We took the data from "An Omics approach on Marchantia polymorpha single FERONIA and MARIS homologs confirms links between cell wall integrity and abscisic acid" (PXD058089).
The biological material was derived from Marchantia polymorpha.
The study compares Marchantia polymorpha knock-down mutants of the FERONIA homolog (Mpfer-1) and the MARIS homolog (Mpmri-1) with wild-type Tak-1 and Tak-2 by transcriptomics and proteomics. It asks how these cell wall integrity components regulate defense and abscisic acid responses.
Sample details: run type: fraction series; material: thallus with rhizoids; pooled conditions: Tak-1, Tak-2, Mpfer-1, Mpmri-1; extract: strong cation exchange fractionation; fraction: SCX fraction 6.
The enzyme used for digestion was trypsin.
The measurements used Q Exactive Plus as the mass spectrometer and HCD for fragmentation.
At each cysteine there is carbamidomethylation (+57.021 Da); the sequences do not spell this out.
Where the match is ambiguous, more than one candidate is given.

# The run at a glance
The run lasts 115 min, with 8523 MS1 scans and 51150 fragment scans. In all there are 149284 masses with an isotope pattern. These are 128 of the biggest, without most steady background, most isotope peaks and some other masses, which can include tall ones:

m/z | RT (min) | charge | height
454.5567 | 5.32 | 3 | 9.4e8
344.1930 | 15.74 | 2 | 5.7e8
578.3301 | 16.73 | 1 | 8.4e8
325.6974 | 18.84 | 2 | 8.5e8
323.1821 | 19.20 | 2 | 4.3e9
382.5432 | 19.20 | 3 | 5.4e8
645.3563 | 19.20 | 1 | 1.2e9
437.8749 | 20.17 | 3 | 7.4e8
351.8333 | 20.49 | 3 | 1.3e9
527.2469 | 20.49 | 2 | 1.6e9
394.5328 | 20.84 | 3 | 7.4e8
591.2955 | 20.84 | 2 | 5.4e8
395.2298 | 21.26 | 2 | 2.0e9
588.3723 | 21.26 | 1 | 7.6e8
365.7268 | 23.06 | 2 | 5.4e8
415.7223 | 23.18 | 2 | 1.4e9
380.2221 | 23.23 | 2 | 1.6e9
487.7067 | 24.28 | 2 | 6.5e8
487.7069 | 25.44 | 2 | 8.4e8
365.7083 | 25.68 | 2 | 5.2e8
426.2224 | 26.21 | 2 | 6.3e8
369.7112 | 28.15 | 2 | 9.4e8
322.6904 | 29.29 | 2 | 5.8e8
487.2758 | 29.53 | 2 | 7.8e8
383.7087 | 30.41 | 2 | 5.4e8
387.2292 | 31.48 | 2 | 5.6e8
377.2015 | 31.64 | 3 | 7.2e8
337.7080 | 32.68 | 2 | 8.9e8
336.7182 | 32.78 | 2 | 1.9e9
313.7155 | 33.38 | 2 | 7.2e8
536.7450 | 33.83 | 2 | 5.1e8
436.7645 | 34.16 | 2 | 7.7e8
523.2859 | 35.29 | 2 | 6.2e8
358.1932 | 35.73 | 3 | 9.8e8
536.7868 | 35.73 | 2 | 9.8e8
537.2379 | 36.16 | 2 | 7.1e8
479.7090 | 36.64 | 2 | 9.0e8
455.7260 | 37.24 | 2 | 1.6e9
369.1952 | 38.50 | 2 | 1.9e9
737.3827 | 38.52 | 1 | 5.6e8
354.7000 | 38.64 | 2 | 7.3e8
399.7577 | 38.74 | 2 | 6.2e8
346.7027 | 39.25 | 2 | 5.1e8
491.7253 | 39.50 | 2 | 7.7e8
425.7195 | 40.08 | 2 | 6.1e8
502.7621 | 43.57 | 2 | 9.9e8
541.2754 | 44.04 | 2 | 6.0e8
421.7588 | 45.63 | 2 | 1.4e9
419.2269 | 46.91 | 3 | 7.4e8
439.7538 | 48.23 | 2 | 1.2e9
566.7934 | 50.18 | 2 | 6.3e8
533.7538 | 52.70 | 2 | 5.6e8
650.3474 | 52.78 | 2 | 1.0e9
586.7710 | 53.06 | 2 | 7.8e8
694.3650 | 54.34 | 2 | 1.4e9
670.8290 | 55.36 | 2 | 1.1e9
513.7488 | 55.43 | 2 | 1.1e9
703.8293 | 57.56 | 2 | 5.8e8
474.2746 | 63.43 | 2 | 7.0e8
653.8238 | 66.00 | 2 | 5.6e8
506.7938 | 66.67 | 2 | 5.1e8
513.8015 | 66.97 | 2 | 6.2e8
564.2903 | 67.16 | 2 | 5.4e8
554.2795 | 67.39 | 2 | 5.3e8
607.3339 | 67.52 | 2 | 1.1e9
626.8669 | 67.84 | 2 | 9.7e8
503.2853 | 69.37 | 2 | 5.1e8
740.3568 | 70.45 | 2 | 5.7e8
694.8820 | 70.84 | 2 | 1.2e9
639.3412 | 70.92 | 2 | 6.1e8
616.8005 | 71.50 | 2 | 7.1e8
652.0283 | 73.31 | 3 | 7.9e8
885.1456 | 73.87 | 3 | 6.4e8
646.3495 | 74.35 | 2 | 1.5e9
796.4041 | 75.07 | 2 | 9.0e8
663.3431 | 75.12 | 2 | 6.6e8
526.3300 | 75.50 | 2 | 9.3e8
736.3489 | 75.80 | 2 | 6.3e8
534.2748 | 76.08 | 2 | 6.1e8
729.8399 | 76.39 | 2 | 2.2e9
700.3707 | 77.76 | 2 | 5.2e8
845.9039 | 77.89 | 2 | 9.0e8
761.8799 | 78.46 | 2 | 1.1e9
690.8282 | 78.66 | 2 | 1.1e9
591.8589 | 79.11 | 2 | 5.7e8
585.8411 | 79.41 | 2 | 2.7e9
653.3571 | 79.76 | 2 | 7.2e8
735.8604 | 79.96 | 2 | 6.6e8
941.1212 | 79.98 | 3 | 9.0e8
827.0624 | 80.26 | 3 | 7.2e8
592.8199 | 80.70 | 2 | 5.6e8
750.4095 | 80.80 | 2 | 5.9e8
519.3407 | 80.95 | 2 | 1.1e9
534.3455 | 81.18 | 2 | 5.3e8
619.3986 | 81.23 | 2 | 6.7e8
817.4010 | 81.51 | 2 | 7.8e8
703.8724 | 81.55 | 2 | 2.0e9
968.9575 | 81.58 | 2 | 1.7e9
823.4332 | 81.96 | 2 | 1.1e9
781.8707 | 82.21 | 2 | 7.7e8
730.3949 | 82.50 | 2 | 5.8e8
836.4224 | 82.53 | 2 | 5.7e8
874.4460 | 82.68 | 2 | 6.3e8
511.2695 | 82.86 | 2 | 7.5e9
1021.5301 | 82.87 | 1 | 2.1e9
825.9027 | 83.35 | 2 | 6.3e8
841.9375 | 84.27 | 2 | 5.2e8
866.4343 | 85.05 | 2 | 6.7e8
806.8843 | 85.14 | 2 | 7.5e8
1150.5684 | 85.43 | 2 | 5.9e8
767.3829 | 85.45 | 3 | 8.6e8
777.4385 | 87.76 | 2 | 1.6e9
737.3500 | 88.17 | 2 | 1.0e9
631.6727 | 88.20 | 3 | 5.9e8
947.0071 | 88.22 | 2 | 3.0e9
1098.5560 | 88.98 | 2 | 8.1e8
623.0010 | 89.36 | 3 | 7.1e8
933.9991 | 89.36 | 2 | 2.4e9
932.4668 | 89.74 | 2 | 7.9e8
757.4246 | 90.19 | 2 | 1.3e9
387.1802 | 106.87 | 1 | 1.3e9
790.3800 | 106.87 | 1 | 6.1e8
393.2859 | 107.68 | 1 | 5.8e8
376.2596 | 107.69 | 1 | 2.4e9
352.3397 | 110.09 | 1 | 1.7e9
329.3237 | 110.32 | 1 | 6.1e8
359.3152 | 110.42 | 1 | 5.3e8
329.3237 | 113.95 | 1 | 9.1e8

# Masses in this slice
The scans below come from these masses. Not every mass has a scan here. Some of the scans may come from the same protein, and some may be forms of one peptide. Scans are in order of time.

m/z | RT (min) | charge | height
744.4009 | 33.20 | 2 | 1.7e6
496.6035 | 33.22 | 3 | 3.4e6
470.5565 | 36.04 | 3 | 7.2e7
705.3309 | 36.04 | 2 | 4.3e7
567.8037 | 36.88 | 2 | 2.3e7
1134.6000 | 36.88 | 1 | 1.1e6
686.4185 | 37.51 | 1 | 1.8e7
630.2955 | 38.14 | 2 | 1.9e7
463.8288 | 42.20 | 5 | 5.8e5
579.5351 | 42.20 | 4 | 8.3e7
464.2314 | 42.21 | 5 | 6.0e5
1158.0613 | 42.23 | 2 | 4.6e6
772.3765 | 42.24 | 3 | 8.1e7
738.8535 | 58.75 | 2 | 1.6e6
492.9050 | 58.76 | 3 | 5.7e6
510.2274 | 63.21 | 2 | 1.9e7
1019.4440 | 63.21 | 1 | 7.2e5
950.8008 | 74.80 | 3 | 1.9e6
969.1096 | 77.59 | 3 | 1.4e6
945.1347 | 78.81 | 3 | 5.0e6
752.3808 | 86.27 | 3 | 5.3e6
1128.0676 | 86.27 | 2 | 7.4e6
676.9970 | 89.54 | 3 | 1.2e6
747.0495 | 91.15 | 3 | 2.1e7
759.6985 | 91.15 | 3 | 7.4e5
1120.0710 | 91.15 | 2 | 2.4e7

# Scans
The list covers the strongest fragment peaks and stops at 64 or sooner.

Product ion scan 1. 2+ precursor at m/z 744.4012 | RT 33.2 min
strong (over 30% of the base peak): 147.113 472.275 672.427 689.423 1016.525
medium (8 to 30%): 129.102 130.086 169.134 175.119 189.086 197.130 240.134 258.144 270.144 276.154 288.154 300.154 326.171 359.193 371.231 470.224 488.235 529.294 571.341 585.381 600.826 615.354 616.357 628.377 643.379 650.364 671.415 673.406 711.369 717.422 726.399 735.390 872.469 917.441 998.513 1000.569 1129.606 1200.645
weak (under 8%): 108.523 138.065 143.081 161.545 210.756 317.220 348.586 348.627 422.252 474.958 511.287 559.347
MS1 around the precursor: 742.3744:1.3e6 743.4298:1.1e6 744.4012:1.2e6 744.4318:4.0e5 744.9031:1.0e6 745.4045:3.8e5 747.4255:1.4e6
Peptide call: STVAEKEATVPVEK 99%
From: Histidine kinase/HSP90-like ATPase domain-containing protein (Mp_5g15940, A0AAF6BIT8)
Assigned peaks:
129.102	y1-H2O
130.086	y1-NH3
147.113	y1
169.134	int. VP-CO
189.086	b2
197.130	int. VP
258.144	y2-H2O
270.144	b3-H2O
276.154	y2
288.154	b3
300.154	int. VAE
326.171	int. PVE
359.193	b4
470.224	b5-H2O
472.275	y4
488.235	b5
571.341	y5
600.826	y11^2
650.364	y12^2
726.399	y7-NH3
735.390	prec-H2O^2
872.469	y8
998.513	b10-H2O
1000.569	y9
1016.525	b10
1129.606	y10
1200.645	y11

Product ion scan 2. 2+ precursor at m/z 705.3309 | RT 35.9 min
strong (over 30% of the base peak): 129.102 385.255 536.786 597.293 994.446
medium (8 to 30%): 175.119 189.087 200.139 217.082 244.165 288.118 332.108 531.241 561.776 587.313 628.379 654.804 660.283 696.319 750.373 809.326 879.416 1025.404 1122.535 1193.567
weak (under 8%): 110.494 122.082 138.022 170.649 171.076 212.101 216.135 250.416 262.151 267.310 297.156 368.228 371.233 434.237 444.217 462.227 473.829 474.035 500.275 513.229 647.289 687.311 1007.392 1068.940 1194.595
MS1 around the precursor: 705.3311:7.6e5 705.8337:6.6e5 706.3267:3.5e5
Peptide call: TDAKDEYSDPIR 99%
From: Histidine kinase/HSP90-like ATPase domain-containing protein (Mp_5g15940, A0AAF6BIT8)
Assigned peaks:
175.119	y1
189.087	a2
200.139	int. AK
217.082	b2
288.118	b3
368.228	y3-NH3
385.255	y3
513.229	b5-H2O
531.241	b5
561.776	y9^2
587.313	y5
597.293	y10^2
654.804	y11^2
660.283	b6
696.319	prec-H2O^2
750.373	y6
879.416	y7
994.446	y8
1007.392	b9-H2O
1025.404	b9
1122.535	y9
1193.567	y10

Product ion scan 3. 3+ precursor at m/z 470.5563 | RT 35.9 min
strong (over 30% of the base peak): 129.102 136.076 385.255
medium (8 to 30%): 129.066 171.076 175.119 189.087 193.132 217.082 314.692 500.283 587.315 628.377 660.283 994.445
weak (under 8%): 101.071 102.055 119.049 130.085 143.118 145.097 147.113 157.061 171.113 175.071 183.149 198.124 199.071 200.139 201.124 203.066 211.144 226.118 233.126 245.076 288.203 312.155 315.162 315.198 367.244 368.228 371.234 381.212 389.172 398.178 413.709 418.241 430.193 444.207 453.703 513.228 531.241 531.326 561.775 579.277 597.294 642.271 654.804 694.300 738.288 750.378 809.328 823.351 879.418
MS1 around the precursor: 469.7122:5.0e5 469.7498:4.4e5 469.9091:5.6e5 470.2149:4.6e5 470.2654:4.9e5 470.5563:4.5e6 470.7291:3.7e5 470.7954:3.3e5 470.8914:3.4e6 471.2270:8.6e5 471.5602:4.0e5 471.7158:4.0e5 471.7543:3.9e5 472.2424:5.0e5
The same neutral mass as scan 2, at another charge and at about the same time. The peaks in common include that scan's y3, y5, y6, y7, y8, y9^2, y10^2 and y11^2.
Peptide call: TDAKDEYSDPIR 99%
From: Histidine kinase/HSP90-like ATPase domain-containing protein (Mp_5g15940, A0AAF6BIT8)
Assigned peaks:
102.055	immonium E
136.076	immonium Y
175.071	int. SD-CO
175.119	y1
183.149	int. PI-CO
189.087	a2
193.132	y3^2
199.071	b2-H2O
200.139	int. AK
203.066	int. SD
211.144	int. PI
217.082	b2
245.076	int. DE
288.203	y2
367.244	y3-H2O
368.228	y3-NH3
385.255	y3
430.193	int. DAKD
444.207	int. AKDE
500.283	y4
513.228	b5-H2O
531.241	b5
561.775	y9^2
587.315	y5
597.294	y10^2
642.271	b6-H2O
654.804	y11^2
660.283	b6
750.378	y6
823.351	b7
879.418	y7
994.445	y8

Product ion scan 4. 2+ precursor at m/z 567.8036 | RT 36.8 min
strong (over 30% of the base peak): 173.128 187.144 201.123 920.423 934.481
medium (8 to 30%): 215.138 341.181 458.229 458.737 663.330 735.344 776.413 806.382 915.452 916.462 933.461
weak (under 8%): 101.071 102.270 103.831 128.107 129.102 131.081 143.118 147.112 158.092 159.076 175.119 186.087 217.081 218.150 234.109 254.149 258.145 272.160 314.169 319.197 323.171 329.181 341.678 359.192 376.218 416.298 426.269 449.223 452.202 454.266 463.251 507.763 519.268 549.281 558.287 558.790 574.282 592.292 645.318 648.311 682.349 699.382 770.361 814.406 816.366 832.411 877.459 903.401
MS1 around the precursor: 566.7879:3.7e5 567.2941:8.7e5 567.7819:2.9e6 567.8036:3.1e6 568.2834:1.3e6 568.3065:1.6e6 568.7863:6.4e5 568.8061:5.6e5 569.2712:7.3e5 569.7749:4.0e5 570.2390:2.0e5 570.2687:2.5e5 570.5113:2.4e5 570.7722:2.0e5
Peptide call: SLGTIAESGTAK 99%
From: Histidine kinase/HSP90-like ATPase domain-containing protein (Mp_5g15940, A0AAF6BIT8)
Assigned peaks:
129.102	y1-H2O
131.081	int. GT-CO
147.112	y1
159.076	int. GT
173.128	a2
201.123	b2
217.081	int. ES
218.150	y2
254.149	int. LGT-H2O
258.145	b3
272.160	int. LGT
314.169	int. IAE
319.197	y3
341.181	b4-H2O
359.192	b4
376.218	y4
454.266	b5-H2O
458.737	y10-H2O^2
463.251	y5
574.282	y6-H2O
592.292	y6
645.318	y7-H2O
663.330	y7
776.413	y8
877.459	y9
934.481	y10
Looks chimeric with: TLNASECIAR/2 at m/z 567.78, with y1 175.119, b2 215.138, b3 329.181, y4 519.268, y5 648.311, y6 735.344, y7 806.382, y8 920.423

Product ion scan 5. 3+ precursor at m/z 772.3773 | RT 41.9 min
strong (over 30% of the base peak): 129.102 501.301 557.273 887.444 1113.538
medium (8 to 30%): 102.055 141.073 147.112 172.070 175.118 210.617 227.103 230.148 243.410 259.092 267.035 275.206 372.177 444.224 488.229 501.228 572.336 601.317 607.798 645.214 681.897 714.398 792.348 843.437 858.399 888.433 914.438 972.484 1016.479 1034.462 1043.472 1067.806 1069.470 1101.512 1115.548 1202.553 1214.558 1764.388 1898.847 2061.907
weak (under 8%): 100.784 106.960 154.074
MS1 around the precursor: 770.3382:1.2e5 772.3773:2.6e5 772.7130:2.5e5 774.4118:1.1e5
Peptide call: TKEEIIEEETPEGEEAPEKK 99%
From: Histidine kinase/HSP90-like ATPase domain-containing protein (Mp_5g15940, A0AAF6BIT8)
Assigned peaks:
102.055	immonium E
129.102	y1-H2O
147.112	y1
227.103	int. PE
230.148	b2
259.092	int. EE
275.206	y2
372.177	int. EEI
444.224	y8^2
488.229	b4
501.301	y4
557.273	y10^2
572.336	y5
601.317	b5
607.798	y11^2
714.398	b6
792.348	y14-H2O^2
843.437	b7
887.444	y8
914.438	y16^2
972.484	b8
1016.479	y9
1034.462	y18-H2O^2
1043.472	y18^2
1101.512	b9
1113.538	y10
1202.553	b10
1214.558	y11

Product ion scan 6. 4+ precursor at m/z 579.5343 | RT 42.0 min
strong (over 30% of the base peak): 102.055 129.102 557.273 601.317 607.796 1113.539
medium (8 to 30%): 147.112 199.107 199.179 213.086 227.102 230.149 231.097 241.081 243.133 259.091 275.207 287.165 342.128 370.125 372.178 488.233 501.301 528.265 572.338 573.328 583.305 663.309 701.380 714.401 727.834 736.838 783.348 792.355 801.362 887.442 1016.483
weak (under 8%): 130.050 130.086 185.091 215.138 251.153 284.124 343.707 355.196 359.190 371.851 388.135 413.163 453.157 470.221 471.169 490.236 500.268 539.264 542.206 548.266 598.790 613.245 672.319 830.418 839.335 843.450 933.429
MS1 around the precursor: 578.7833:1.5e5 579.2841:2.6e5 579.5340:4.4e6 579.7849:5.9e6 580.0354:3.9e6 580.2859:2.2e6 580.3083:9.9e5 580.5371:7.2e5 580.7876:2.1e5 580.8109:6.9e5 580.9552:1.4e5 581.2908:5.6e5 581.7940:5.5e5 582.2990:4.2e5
The same neutral mass as scan 5, in a different charge state and at about the same time. Recurring here: that scan's y2, y4, y5, y8, y9, y10, y10^2 and y11^2.
Peptide call: TKEEIIEEETPEGEEAPEKK 99%
From: Histidine kinase/HSP90-like ATPase domain-containing protein (Mp_5g15940, A0AAF6BIT8)
Assigned peaks:
102.055	immonium E
129.102	y1-H2O
130.086	y1-NH3
147.112	y1
199.107	int. TP
213.086	int. ET-H2O
215.138	int. EI-CO
227.102	int. PE
230.149	b2
231.097	int. ET
241.081	int. EE-H2O
243.133	int. EI
251.153	y4^2
259.091	int. EE
275.207	y2
284.124	int. PEG
355.196	int. PEK
359.190	b3
370.125	int. EEE-H2O
371.851	y10^3
372.178	int. EEI
388.135	int. EEE
413.163	int. PEGE
470.221	b4-H2O
488.233	b4
500.268	int. KEEI
501.301	y4
542.206	int. PEGEE
548.266	y10-H2O^2
557.273	y10^2
572.338	y5
583.305	b5-H2O
598.790	y11-H2O^2
601.317	b5
607.796	y11^2
613.245	int. PEGEEA
663.309	y12-H2O^2
672.319	y12^2
701.380	y6
714.401	b6
727.834	y13-H2O^2
736.838	y13^2
792.355	y14-H2O^2
801.362	y14^2
830.418	y7
843.450	b7
887.442	y8
1016.483	y9
1113.539	y10

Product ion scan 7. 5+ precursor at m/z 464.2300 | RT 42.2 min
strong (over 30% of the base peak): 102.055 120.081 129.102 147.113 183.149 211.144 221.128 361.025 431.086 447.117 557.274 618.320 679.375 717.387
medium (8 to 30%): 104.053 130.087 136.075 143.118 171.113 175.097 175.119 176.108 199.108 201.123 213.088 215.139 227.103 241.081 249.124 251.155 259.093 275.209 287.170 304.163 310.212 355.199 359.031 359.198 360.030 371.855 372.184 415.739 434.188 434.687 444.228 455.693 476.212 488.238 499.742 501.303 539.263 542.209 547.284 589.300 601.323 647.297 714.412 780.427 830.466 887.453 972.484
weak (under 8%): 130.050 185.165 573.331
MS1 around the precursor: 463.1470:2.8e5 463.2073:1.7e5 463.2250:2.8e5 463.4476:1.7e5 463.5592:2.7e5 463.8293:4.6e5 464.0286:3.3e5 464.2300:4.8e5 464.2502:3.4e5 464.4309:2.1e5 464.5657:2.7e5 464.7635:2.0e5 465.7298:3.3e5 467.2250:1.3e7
Peptide call: TKEEIIEEETPEGEEAPEKK as its M+2 isotope 99%
From: Histidine kinase/HSP90-like ATPase domain-containing protein (Mp_5g15940, A0AAF6BIT8)
Assigned peaks:
102.055	immonium E
129.102	y1-H2O
130.087	y1-NH3
147.113	y1
251.155	y4^2
275.209	y2
359.198	b3
371.855	y10^3
444.228	y8^2
488.238	b4
499.742	y9-H2O^2
501.303	y4
557.274	y10^2
601.323	b5
714.412	b6
887.453	y8
972.484	b8

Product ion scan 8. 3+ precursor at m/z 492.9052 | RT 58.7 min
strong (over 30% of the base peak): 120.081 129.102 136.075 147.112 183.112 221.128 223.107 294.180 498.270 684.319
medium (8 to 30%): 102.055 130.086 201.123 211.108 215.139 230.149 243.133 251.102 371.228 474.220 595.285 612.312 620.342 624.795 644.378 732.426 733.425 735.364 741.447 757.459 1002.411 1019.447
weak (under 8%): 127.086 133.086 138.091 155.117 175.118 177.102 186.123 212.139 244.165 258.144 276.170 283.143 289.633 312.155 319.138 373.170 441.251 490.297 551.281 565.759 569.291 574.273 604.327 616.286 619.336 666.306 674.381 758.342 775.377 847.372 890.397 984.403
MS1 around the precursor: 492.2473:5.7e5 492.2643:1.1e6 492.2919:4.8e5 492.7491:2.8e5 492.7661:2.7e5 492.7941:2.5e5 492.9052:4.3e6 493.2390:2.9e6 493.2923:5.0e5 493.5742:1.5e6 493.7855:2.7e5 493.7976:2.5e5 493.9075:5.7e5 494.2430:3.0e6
Peptide call: EVTKEDYNGFFK 99%
From: Histidine kinase/HSP90-like ATPase domain-containing protein (Mp_5g15940, A0AAF6BIT8)
Assigned peaks:
102.055	a1
120.081	immonium F
129.102	y1-H2O
130.086	y1-NH3
136.075	immonium Y
147.112	y1
201.123	a2
211.108	b2-H2O
212.139	int. TK-H2O
221.128	y3^2
230.149	int. TK
258.144	int. KE
276.170	y2-H2O
294.180	y2
312.155	b3-H2O
319.138	int. NGF
373.170	int. KED
441.251	y3
474.220	int. TKED
498.270	y4
565.759	y9-NH3^2
569.291	b5-H2O
574.273	y9^2
595.285	y5-NH3
612.312	y5
616.286	y10-NH3^2
624.795	y10^2
684.319	b6-H2O
758.342	y6-NH3
775.377	y6
890.397	y7
1002.411	y8-NH3
1019.447	y8

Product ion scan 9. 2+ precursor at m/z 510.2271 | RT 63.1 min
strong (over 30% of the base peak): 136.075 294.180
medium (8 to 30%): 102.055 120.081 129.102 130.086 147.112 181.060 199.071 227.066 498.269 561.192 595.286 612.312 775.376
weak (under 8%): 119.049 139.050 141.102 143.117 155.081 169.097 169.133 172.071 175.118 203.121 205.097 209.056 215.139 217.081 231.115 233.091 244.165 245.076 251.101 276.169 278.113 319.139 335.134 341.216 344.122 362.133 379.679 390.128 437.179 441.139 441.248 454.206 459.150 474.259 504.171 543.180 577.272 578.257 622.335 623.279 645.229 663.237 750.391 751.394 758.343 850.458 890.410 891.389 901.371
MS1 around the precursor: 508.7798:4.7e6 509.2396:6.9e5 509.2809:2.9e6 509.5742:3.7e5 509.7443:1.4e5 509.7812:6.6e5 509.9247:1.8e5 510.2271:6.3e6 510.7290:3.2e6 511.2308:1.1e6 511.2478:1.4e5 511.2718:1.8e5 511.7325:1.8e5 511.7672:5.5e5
Compared with scan 8, this peptide measures about 457.25 Da lighter. Recurring here: scan 8's y1, y2, y3, y4, y5 and y6.
Peptide call: EDYNGFFK 99%
From: Histidine kinase/HSP90-like ATPase domain-containing protein (Mp_5g15940, A0AAF6BIT8)
Assigned peaks:
102.055	a1
120.081	immonium F
129.102	y1-H2O
130.086	y1-NH3
136.075	immonium Y
147.112	y1
172.071	int. NG
205.097	int. GF
217.081	a2
227.066	b2-H2O
245.076	b2
276.169	y2-H2O
278.113	int. YN
294.180	y2
319.139	int. NGF
335.134	int. YNG
379.679	y6-NH3^2
390.128	b3-H2O
441.248	y3
498.269	y4
504.171	b4-H2O
561.192	b5-H2O
595.286	y5-NH3
612.312	y5
758.343	y6-NH3
775.376	y6

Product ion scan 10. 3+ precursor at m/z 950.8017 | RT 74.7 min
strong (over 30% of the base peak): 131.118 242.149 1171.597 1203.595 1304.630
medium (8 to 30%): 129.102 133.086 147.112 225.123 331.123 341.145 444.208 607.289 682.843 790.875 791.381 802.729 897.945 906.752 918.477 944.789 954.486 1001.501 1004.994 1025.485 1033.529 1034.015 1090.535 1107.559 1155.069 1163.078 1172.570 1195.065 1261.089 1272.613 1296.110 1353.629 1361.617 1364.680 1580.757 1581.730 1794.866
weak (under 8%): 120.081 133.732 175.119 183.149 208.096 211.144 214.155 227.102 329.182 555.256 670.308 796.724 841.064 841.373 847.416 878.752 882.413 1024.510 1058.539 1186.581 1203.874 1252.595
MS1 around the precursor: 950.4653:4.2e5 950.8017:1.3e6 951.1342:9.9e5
Peptide call: IQSDPENGTITITDSGIGM(+15.99)TREELQK as its M+1 isotope 99%
From: Histidine kinase/HSP90-like ATPase domain-containing protein (Mp_5g15940, A0AAF6BIT8)
Assigned peaks:
129.102	y1-H2O
147.112	y1
214.155	a2
225.123	b2-NH3
227.102	int. PE
242.149	b2
329.182	b3
331.123	int. QSD
341.145	int. PEN
444.208	b4
670.308	b6
682.843	y12^2
790.875	y14^2
791.381	y14^2 M+1
841.373	b8
847.416	y15^2
897.945	y16^2
944.789	prec-NH3^3
954.486	y17^2
1024.510	y19-H2O^2
1033.529	y19^2
1058.539	y20-CH4SO^2
1090.535	y20^2
1107.559	y9
1155.069	y21^2
1171.597	y22-CH4SO^2
1195.065	y22-NH3^2
1203.595	y22^2
1252.595	b12-NH3
1261.089	y23^2
1272.613	y24-CH4SO^2
1296.110	y24-NH3^2
1304.630	y24^2
1353.629	b13-NH3
1364.680	y12
1580.757	y14
1794.866	y16

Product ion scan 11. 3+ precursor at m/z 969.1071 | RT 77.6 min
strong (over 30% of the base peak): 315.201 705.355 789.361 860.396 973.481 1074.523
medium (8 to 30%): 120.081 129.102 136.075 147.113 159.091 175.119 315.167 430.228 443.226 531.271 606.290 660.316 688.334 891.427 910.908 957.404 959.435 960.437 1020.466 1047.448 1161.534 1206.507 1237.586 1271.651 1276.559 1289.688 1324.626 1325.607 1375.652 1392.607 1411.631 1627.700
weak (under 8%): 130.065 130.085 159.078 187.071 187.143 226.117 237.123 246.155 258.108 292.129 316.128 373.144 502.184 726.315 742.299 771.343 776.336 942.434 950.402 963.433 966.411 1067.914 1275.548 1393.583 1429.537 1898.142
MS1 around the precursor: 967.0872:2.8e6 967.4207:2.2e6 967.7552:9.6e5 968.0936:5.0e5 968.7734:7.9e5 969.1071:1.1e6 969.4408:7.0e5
Peptide call: ADKQYVWEGEADTSSYTIAEETDPAK as its M+1 isotope 99%
From: Histidine kinase/HSP90-like ATPase domain-containing protein (Mp_5g15940, A0AAF6BIT8)
Assigned peaks:
129.102	y1-H2O
130.085	y1-NH3
136.075	immonium Y
147.113	y1
159.078	a2
159.091	immonium W
187.071	b2
258.108	int. GEA
292.129	int. QY
315.167	b3
315.201	y3
316.128	int. WE
430.228	y4
443.226	b4
531.271	y5
606.290	b5
660.316	y6
688.334	b6-NH3
705.355	b6
771.343	y7-H2O
789.361	y7
860.396	y8
891.427	b7
957.404	b17-H2O^2
966.411	b17^2
973.481	y9
1020.466	b8
1074.523	y10
1237.586	y11
1324.626	y12
1392.607	b12
1411.631	y13

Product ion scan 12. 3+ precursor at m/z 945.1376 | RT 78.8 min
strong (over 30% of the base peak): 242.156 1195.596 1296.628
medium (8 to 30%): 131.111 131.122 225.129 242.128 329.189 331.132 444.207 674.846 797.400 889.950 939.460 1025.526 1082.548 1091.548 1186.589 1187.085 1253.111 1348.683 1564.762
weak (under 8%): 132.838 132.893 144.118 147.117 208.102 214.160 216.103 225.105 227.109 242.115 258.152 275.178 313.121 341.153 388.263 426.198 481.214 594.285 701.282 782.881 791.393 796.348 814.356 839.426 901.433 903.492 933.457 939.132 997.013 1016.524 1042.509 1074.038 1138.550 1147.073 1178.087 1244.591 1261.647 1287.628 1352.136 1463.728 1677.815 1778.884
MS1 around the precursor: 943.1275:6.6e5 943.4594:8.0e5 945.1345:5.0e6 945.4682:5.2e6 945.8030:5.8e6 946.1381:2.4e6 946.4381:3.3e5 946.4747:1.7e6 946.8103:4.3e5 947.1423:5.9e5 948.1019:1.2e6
Peptide call: IQSDPENGTITITDSGIGMTREELQK 99%
From: Histidine kinase/HSP90-like ATPase domain-containing protein (Mp_5g15940, A0AAF6BIT8)
Assigned peaks:
426.198	b4-H2O
444.207	b4
674.846	y12^2
782.881	y14^2
839.426	y15^2
889.950	y16^2
903.492	y7
939.132	prec-H2O^3
939.460	prec-NH3^3
997.013	y18^2
1016.524	y8-H2O
1025.526	y19^2
1074.038	y20-NH3^2
1082.548	y20^2
1091.548	y9
1138.550	b11-H2O
1147.073	y21^2
1186.589	y22-H2O^2
1187.085	y22-NH3^2
1195.596	y22^2
1244.591	y23-NH3^2
1253.111	y23^2
1261.647	y11
1287.628	y24-H2O^2
1296.628	y24^2
1348.683	y12
1352.136	y25-NH3^2
1463.728	y13
1564.762	y14
1778.884	y16

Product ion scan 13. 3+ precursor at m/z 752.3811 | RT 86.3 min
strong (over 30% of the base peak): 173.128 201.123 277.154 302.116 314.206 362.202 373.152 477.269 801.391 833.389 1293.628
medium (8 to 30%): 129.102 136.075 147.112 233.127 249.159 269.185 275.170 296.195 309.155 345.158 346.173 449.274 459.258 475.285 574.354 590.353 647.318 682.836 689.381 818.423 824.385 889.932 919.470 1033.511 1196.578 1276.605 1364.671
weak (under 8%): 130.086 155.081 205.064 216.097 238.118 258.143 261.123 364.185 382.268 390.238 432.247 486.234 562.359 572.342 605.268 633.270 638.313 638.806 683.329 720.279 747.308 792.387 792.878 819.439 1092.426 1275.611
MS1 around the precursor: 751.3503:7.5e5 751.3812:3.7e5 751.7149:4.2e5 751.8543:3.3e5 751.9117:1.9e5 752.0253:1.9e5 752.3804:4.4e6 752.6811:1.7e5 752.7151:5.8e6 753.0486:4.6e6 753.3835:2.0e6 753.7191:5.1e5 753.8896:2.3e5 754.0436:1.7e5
Peptide call: SLLYIPGM(+15.99)APYNTEDVLSQK 99%
From: Histidine kinase/HSP90-like ATPase domain-containing protein (Mp_5g15940, A0AAF6BIT8)
Assigned peaks:
129.102	y1-H2O
130.086	y1-NH3
136.075	immonium Y
147.112	y1
155.081	int. PG
173.128	a2
201.123	b2
205.064	int. GM(+15.99)
216.097	int. NT
233.127	int. PY-CO
249.159	int. LY-CO
258.143	y2-NH3
261.123	int. PY
275.170	y2
277.154	int. LY
296.195	b3-H2O
302.116	int. PGM(+15.99)
314.206	b3
362.202	y3
373.152	int. PGM(+15.99)A
390.238	int. LLY
449.274	a4
459.258	b4-H2O
475.285	y4
477.269	b4
562.359	a5
572.342	b5-H2O
574.354	y5
590.353	b5
633.270	int. PGM(+15.99)APY
638.313	y11-H2O^2
638.806	y11-NH3^2
647.318	y11^2
682.836	y12^2
689.381	y6
720.279	int. PYNTED
801.391	y7-NH3
818.423	y7
824.385	y15-H2O^2
833.389	y15^2
889.932	y16^2
919.470	y8
1033.511	y9
1196.578	y10
1275.611	y11-H2O
1276.605	y11-NH3
1293.628	y11
1364.671	y12

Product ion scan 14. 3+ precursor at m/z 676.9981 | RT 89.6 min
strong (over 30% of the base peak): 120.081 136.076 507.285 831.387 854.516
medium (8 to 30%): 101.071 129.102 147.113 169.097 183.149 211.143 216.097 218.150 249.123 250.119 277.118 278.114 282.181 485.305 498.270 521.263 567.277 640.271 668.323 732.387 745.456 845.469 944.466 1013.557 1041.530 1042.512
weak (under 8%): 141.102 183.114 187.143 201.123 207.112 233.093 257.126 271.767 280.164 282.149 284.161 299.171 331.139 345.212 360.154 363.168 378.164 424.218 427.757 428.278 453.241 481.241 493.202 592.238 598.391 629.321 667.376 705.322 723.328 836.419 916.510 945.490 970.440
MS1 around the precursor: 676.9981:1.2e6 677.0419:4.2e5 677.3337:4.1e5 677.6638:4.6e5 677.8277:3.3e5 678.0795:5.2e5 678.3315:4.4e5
Peptide call: NYSQFISFPIYTYQEK as its M+1 isotope 99%
From: Histidine kinase/HSP90-like ATPase domain-containing protein (Mp_5g15940, A0AAF6BIT8)
Assigned peaks:
101.071	immonium Q
120.081	immonium F
129.102	y1-H2O
136.076	immonium Y
147.113	y1
183.114	int. IS-H2O
183.149	int. PI-CO
201.123	int. IS
211.143	int. PI
216.097	int. SQ
250.119	a2
278.114	b2
363.168	int. SQF
493.202	b4
521.263	y8^2
567.277	y4
629.321	y10-H2O^2
640.271	b5
668.323	y5
831.387	y6
944.466	y7
970.440	b8-NH3
1041.530	y8

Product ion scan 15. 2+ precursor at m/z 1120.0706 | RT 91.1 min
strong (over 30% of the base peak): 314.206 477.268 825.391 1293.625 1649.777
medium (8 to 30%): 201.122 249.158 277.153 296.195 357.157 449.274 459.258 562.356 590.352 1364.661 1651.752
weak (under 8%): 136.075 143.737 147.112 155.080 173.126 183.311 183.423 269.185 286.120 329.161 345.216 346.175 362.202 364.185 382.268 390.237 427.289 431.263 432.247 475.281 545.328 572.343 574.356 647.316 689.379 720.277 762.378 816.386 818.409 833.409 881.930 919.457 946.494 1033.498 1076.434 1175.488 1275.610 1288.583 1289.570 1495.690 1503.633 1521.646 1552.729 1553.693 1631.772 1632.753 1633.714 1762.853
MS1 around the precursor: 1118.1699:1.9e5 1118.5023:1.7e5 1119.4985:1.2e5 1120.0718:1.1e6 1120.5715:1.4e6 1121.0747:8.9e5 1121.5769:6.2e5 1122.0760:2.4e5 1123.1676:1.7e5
Relative to scan 13, the neutral mass is about 15.99 Da lighter. The peaks in common include that scan's y1, y3, y4, y5, y6, y11, y11^2 and y12. Shifted by that mass, divided by the ion's charge: that scan's y15^2 to 825.391, y16^2 to 881.930.
Peptide call: SLLYIPGMAPYNTEDVLSQK 99%
From: Histidine kinase/HSP90-like ATPase domain-containing protein (Mp_5g15940, A0AAF6BIT8)
Assigned peaks:
136.075	immonium Y
147.112	y1
155.080	int. PG
173.126	a2
201.122	b2
249.158	int. LY-CO
277.153	int. LY
286.120	int. PGM
296.195	b3-H2O
314.206	b3
357.157	int. PGMA
362.202	y3
390.237	int. LLY
449.274	a4
459.258	b4-H2O
475.281	y4
477.268	b4
562.356	a5
572.343	b5-H2O
574.356	y5
590.352	b5
647.316	y11^2
689.379	y6
720.277	int. PYNTED
816.386	y15-H2O^2
825.391	y15^2
881.930	y16^2
946.494	b9
1275.610	y11-H2O
1293.625	y11
1364.661	y12
1495.690	y13
1552.729	y14
1631.772	y15-H2O
1632.753	y15-NH3
1649.777	y15
1762.853	y16

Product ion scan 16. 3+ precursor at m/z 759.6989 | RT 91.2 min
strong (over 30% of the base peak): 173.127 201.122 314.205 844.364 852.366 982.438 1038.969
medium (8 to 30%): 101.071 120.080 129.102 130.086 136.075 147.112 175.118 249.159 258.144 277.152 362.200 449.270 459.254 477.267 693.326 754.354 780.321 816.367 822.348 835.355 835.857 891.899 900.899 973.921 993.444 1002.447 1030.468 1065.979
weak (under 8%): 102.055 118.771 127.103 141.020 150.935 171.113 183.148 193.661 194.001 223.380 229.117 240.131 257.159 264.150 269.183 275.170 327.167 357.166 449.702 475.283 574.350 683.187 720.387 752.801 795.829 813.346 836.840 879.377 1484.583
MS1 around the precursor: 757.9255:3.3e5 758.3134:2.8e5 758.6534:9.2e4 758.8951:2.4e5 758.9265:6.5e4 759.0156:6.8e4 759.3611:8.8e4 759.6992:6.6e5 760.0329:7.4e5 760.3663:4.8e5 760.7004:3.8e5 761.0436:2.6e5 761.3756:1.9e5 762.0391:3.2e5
Relative to scan 15, this peptide measures about 37.95 Da heavier. Shared peaks include scan 15's b2, b3, b4, y1, y3, y4 and y5. Shifted by that mass, divided by the ion's charge: scan 15's y15^2 to 844.364, y16^2 to 900.899.
Peptide call: SLLYIPGMAPYNTEDVLSQK plus a calcium ion in place of two protons (+37.947 Da), site not determined 90%
From: Histidine kinase/HSP90-like ATPase domain-containing protein (Mp_5g15940, A0AAF6BIT8)
Assigned peaks:
101.071	immonium Q
129.102	y1-H2O
130.086	y1-NH3
136.075	immonium Y
147.112	y1
173.127	a2
201.122	b2
249.159	int. LY-CO
257.159	y2-H2O
258.144	y2-NH3
275.170	y2
277.152	int. LY
314.205	b3
362.200	y3
449.270	a4
459.254	b4-H2O
475.283	y4
477.267	b4
574.350	y5
795.829	y14^2
835.355	y15-H2O^2
835.857	y15-NH3^2
844.364	y15^2
891.899	y16-H2O^2
900.899	y16^2
973.921	y17-NH3^2
982.438	y17^2
1030.468	y18-NH3^2
1038.969	y18^2

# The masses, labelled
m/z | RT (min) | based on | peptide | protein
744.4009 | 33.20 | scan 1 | STVAEKEATVPVEK | Histidine kinase/HSP90-like ATPase domain-containing protein (A0AAF6BIT8)
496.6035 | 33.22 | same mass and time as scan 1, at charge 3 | STVAEKEATVPVEK | Histidine kinase/HSP90-like ATPase domain-containing protein (A0AAF6BIT8)
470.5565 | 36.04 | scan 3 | TDAKDEYSDPIR | Histidine kinase/HSP90-like ATPase domain-containing protein (A0AAF6BIT8)
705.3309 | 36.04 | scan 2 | TDAKDEYSDPIR | Histidine kinase/HSP90-like ATPase domain-containing protein (A0AAF6BIT8)
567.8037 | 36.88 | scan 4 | SLGTIAESGTAK | Histidine kinase/HSP90-like ATPase domain-containing protein (A0AAF6BIT8)
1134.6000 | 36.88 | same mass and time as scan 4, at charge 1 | SLGTIAESGTAK | Histidine kinase/HSP90-like ATPase domain-containing protein (A0AAF6BIT8)
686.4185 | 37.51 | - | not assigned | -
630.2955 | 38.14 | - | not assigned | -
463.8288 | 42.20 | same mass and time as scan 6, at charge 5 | TKEEIIEEETPEGEEAPEKK | Histidine kinase/HSP90-like ATPase domain-containing protein (A0AAF6BIT8)
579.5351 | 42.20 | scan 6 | TKEEIIEEETPEGEEAPEKK | Histidine kinase/HSP90-like ATPase domain-containing protein (A0AAF6BIT8)
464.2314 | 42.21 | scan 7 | TKEEIIEEETPEGEEAPEKK as its M+2 isotope | Histidine kinase/HSP90-like ATPase domain-containing protein (A0AAF6BIT8)
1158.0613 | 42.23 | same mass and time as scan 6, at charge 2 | TKEEIIEEETPEGEEAPEKK | Histidine kinase/HSP90-like ATPase domain-containing protein (A0AAF6BIT8)
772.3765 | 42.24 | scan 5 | TKEEIIEEETPEGEEAPEKK | Histidine kinase/HSP90-like ATPase domain-containing protein (A0AAF6BIT8)
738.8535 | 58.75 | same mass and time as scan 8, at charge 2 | EVTKEDYNGFFK | Histidine kinase/HSP90-like ATPase domain-containing protein (A0AAF6BIT8)
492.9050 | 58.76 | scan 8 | EVTKEDYNGFFK | Histidine kinase/HSP90-like ATPase domain-containing protein (A0AAF6BIT8)
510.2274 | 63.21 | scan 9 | EDYNGFFK | Histidine kinase/HSP90-like ATPase domain-containing protein (A0AAF6BIT8)
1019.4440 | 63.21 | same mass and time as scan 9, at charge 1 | EDYNGFFK | Histidine kinase/HSP90-like ATPase domain-containing protein (A0AAF6BIT8)
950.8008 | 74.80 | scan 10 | IQSDPENGTITITDSGIGM(+15.99)TREELQK as its M+1 isotope | Histidine kinase/HSP90-like ATPase domain-containing protein (A0AAF6BIT8)
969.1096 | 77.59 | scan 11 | ADKQYVWEGEADTSSYTIAEETDPAK as its M+1 isotope | Histidine kinase/HSP90-like ATPase domain-containing protein (A0AAF6BIT8)
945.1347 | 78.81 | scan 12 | IQSDPENGTITITDSGIGMTREELQK | Histidine kinase/HSP90-like ATPase domain-containing protein (A0AAF6BIT8)
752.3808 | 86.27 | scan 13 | SLLYIPGM(+15.99)APYNTEDVLSQK | Histidine kinase/HSP90-like ATPase domain-containing protein (A0AAF6BIT8)
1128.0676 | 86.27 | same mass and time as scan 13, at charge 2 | SLLYIPGM(+15.99)APYNTEDVLSQK | Histidine kinase/HSP90-like ATPase domain-containing protein (A0AAF6BIT8)
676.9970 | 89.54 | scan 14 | NYSQFISFPIYTYQEK as its M+1 isotope | Histidine kinase/HSP90-like ATPase domain-containing protein (A0AAF6BIT8)
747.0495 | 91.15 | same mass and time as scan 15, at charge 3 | SLLYIPGMAPYNTEDVLSQK | Histidine kinase/HSP90-like ATPase domain-containing protein (A0AAF6BIT8)
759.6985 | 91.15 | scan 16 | SLLYIPGMAPYNTEDVLSQK with a calcium ion in place of two protons (+37.947 Da); the site is not settled | Histidine kinase/HSP90-like ATPase domain-containing protein (A0AAF6BIT8)
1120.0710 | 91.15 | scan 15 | SLLYIPGMAPYNTEDVLSQK | Histidine kinase/HSP90-like ATPase domain-containing protein (A0AAF6BIT8)

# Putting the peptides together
- Scans 1, 2, 3, 4, 5, 6, 7, 8, 9, 10, 11, 12, 13, 14, 15 and 16: 10 peptides of Histidine kinase/HSP90-like ATPase domain-containing protein (Mp_5g15940, A0AAF6BIT8). These scans cover residues 119-132, 193-230, 275-300, 314-325, 332-347, 350-369, 396-407 and 432-451 of its 836 residues.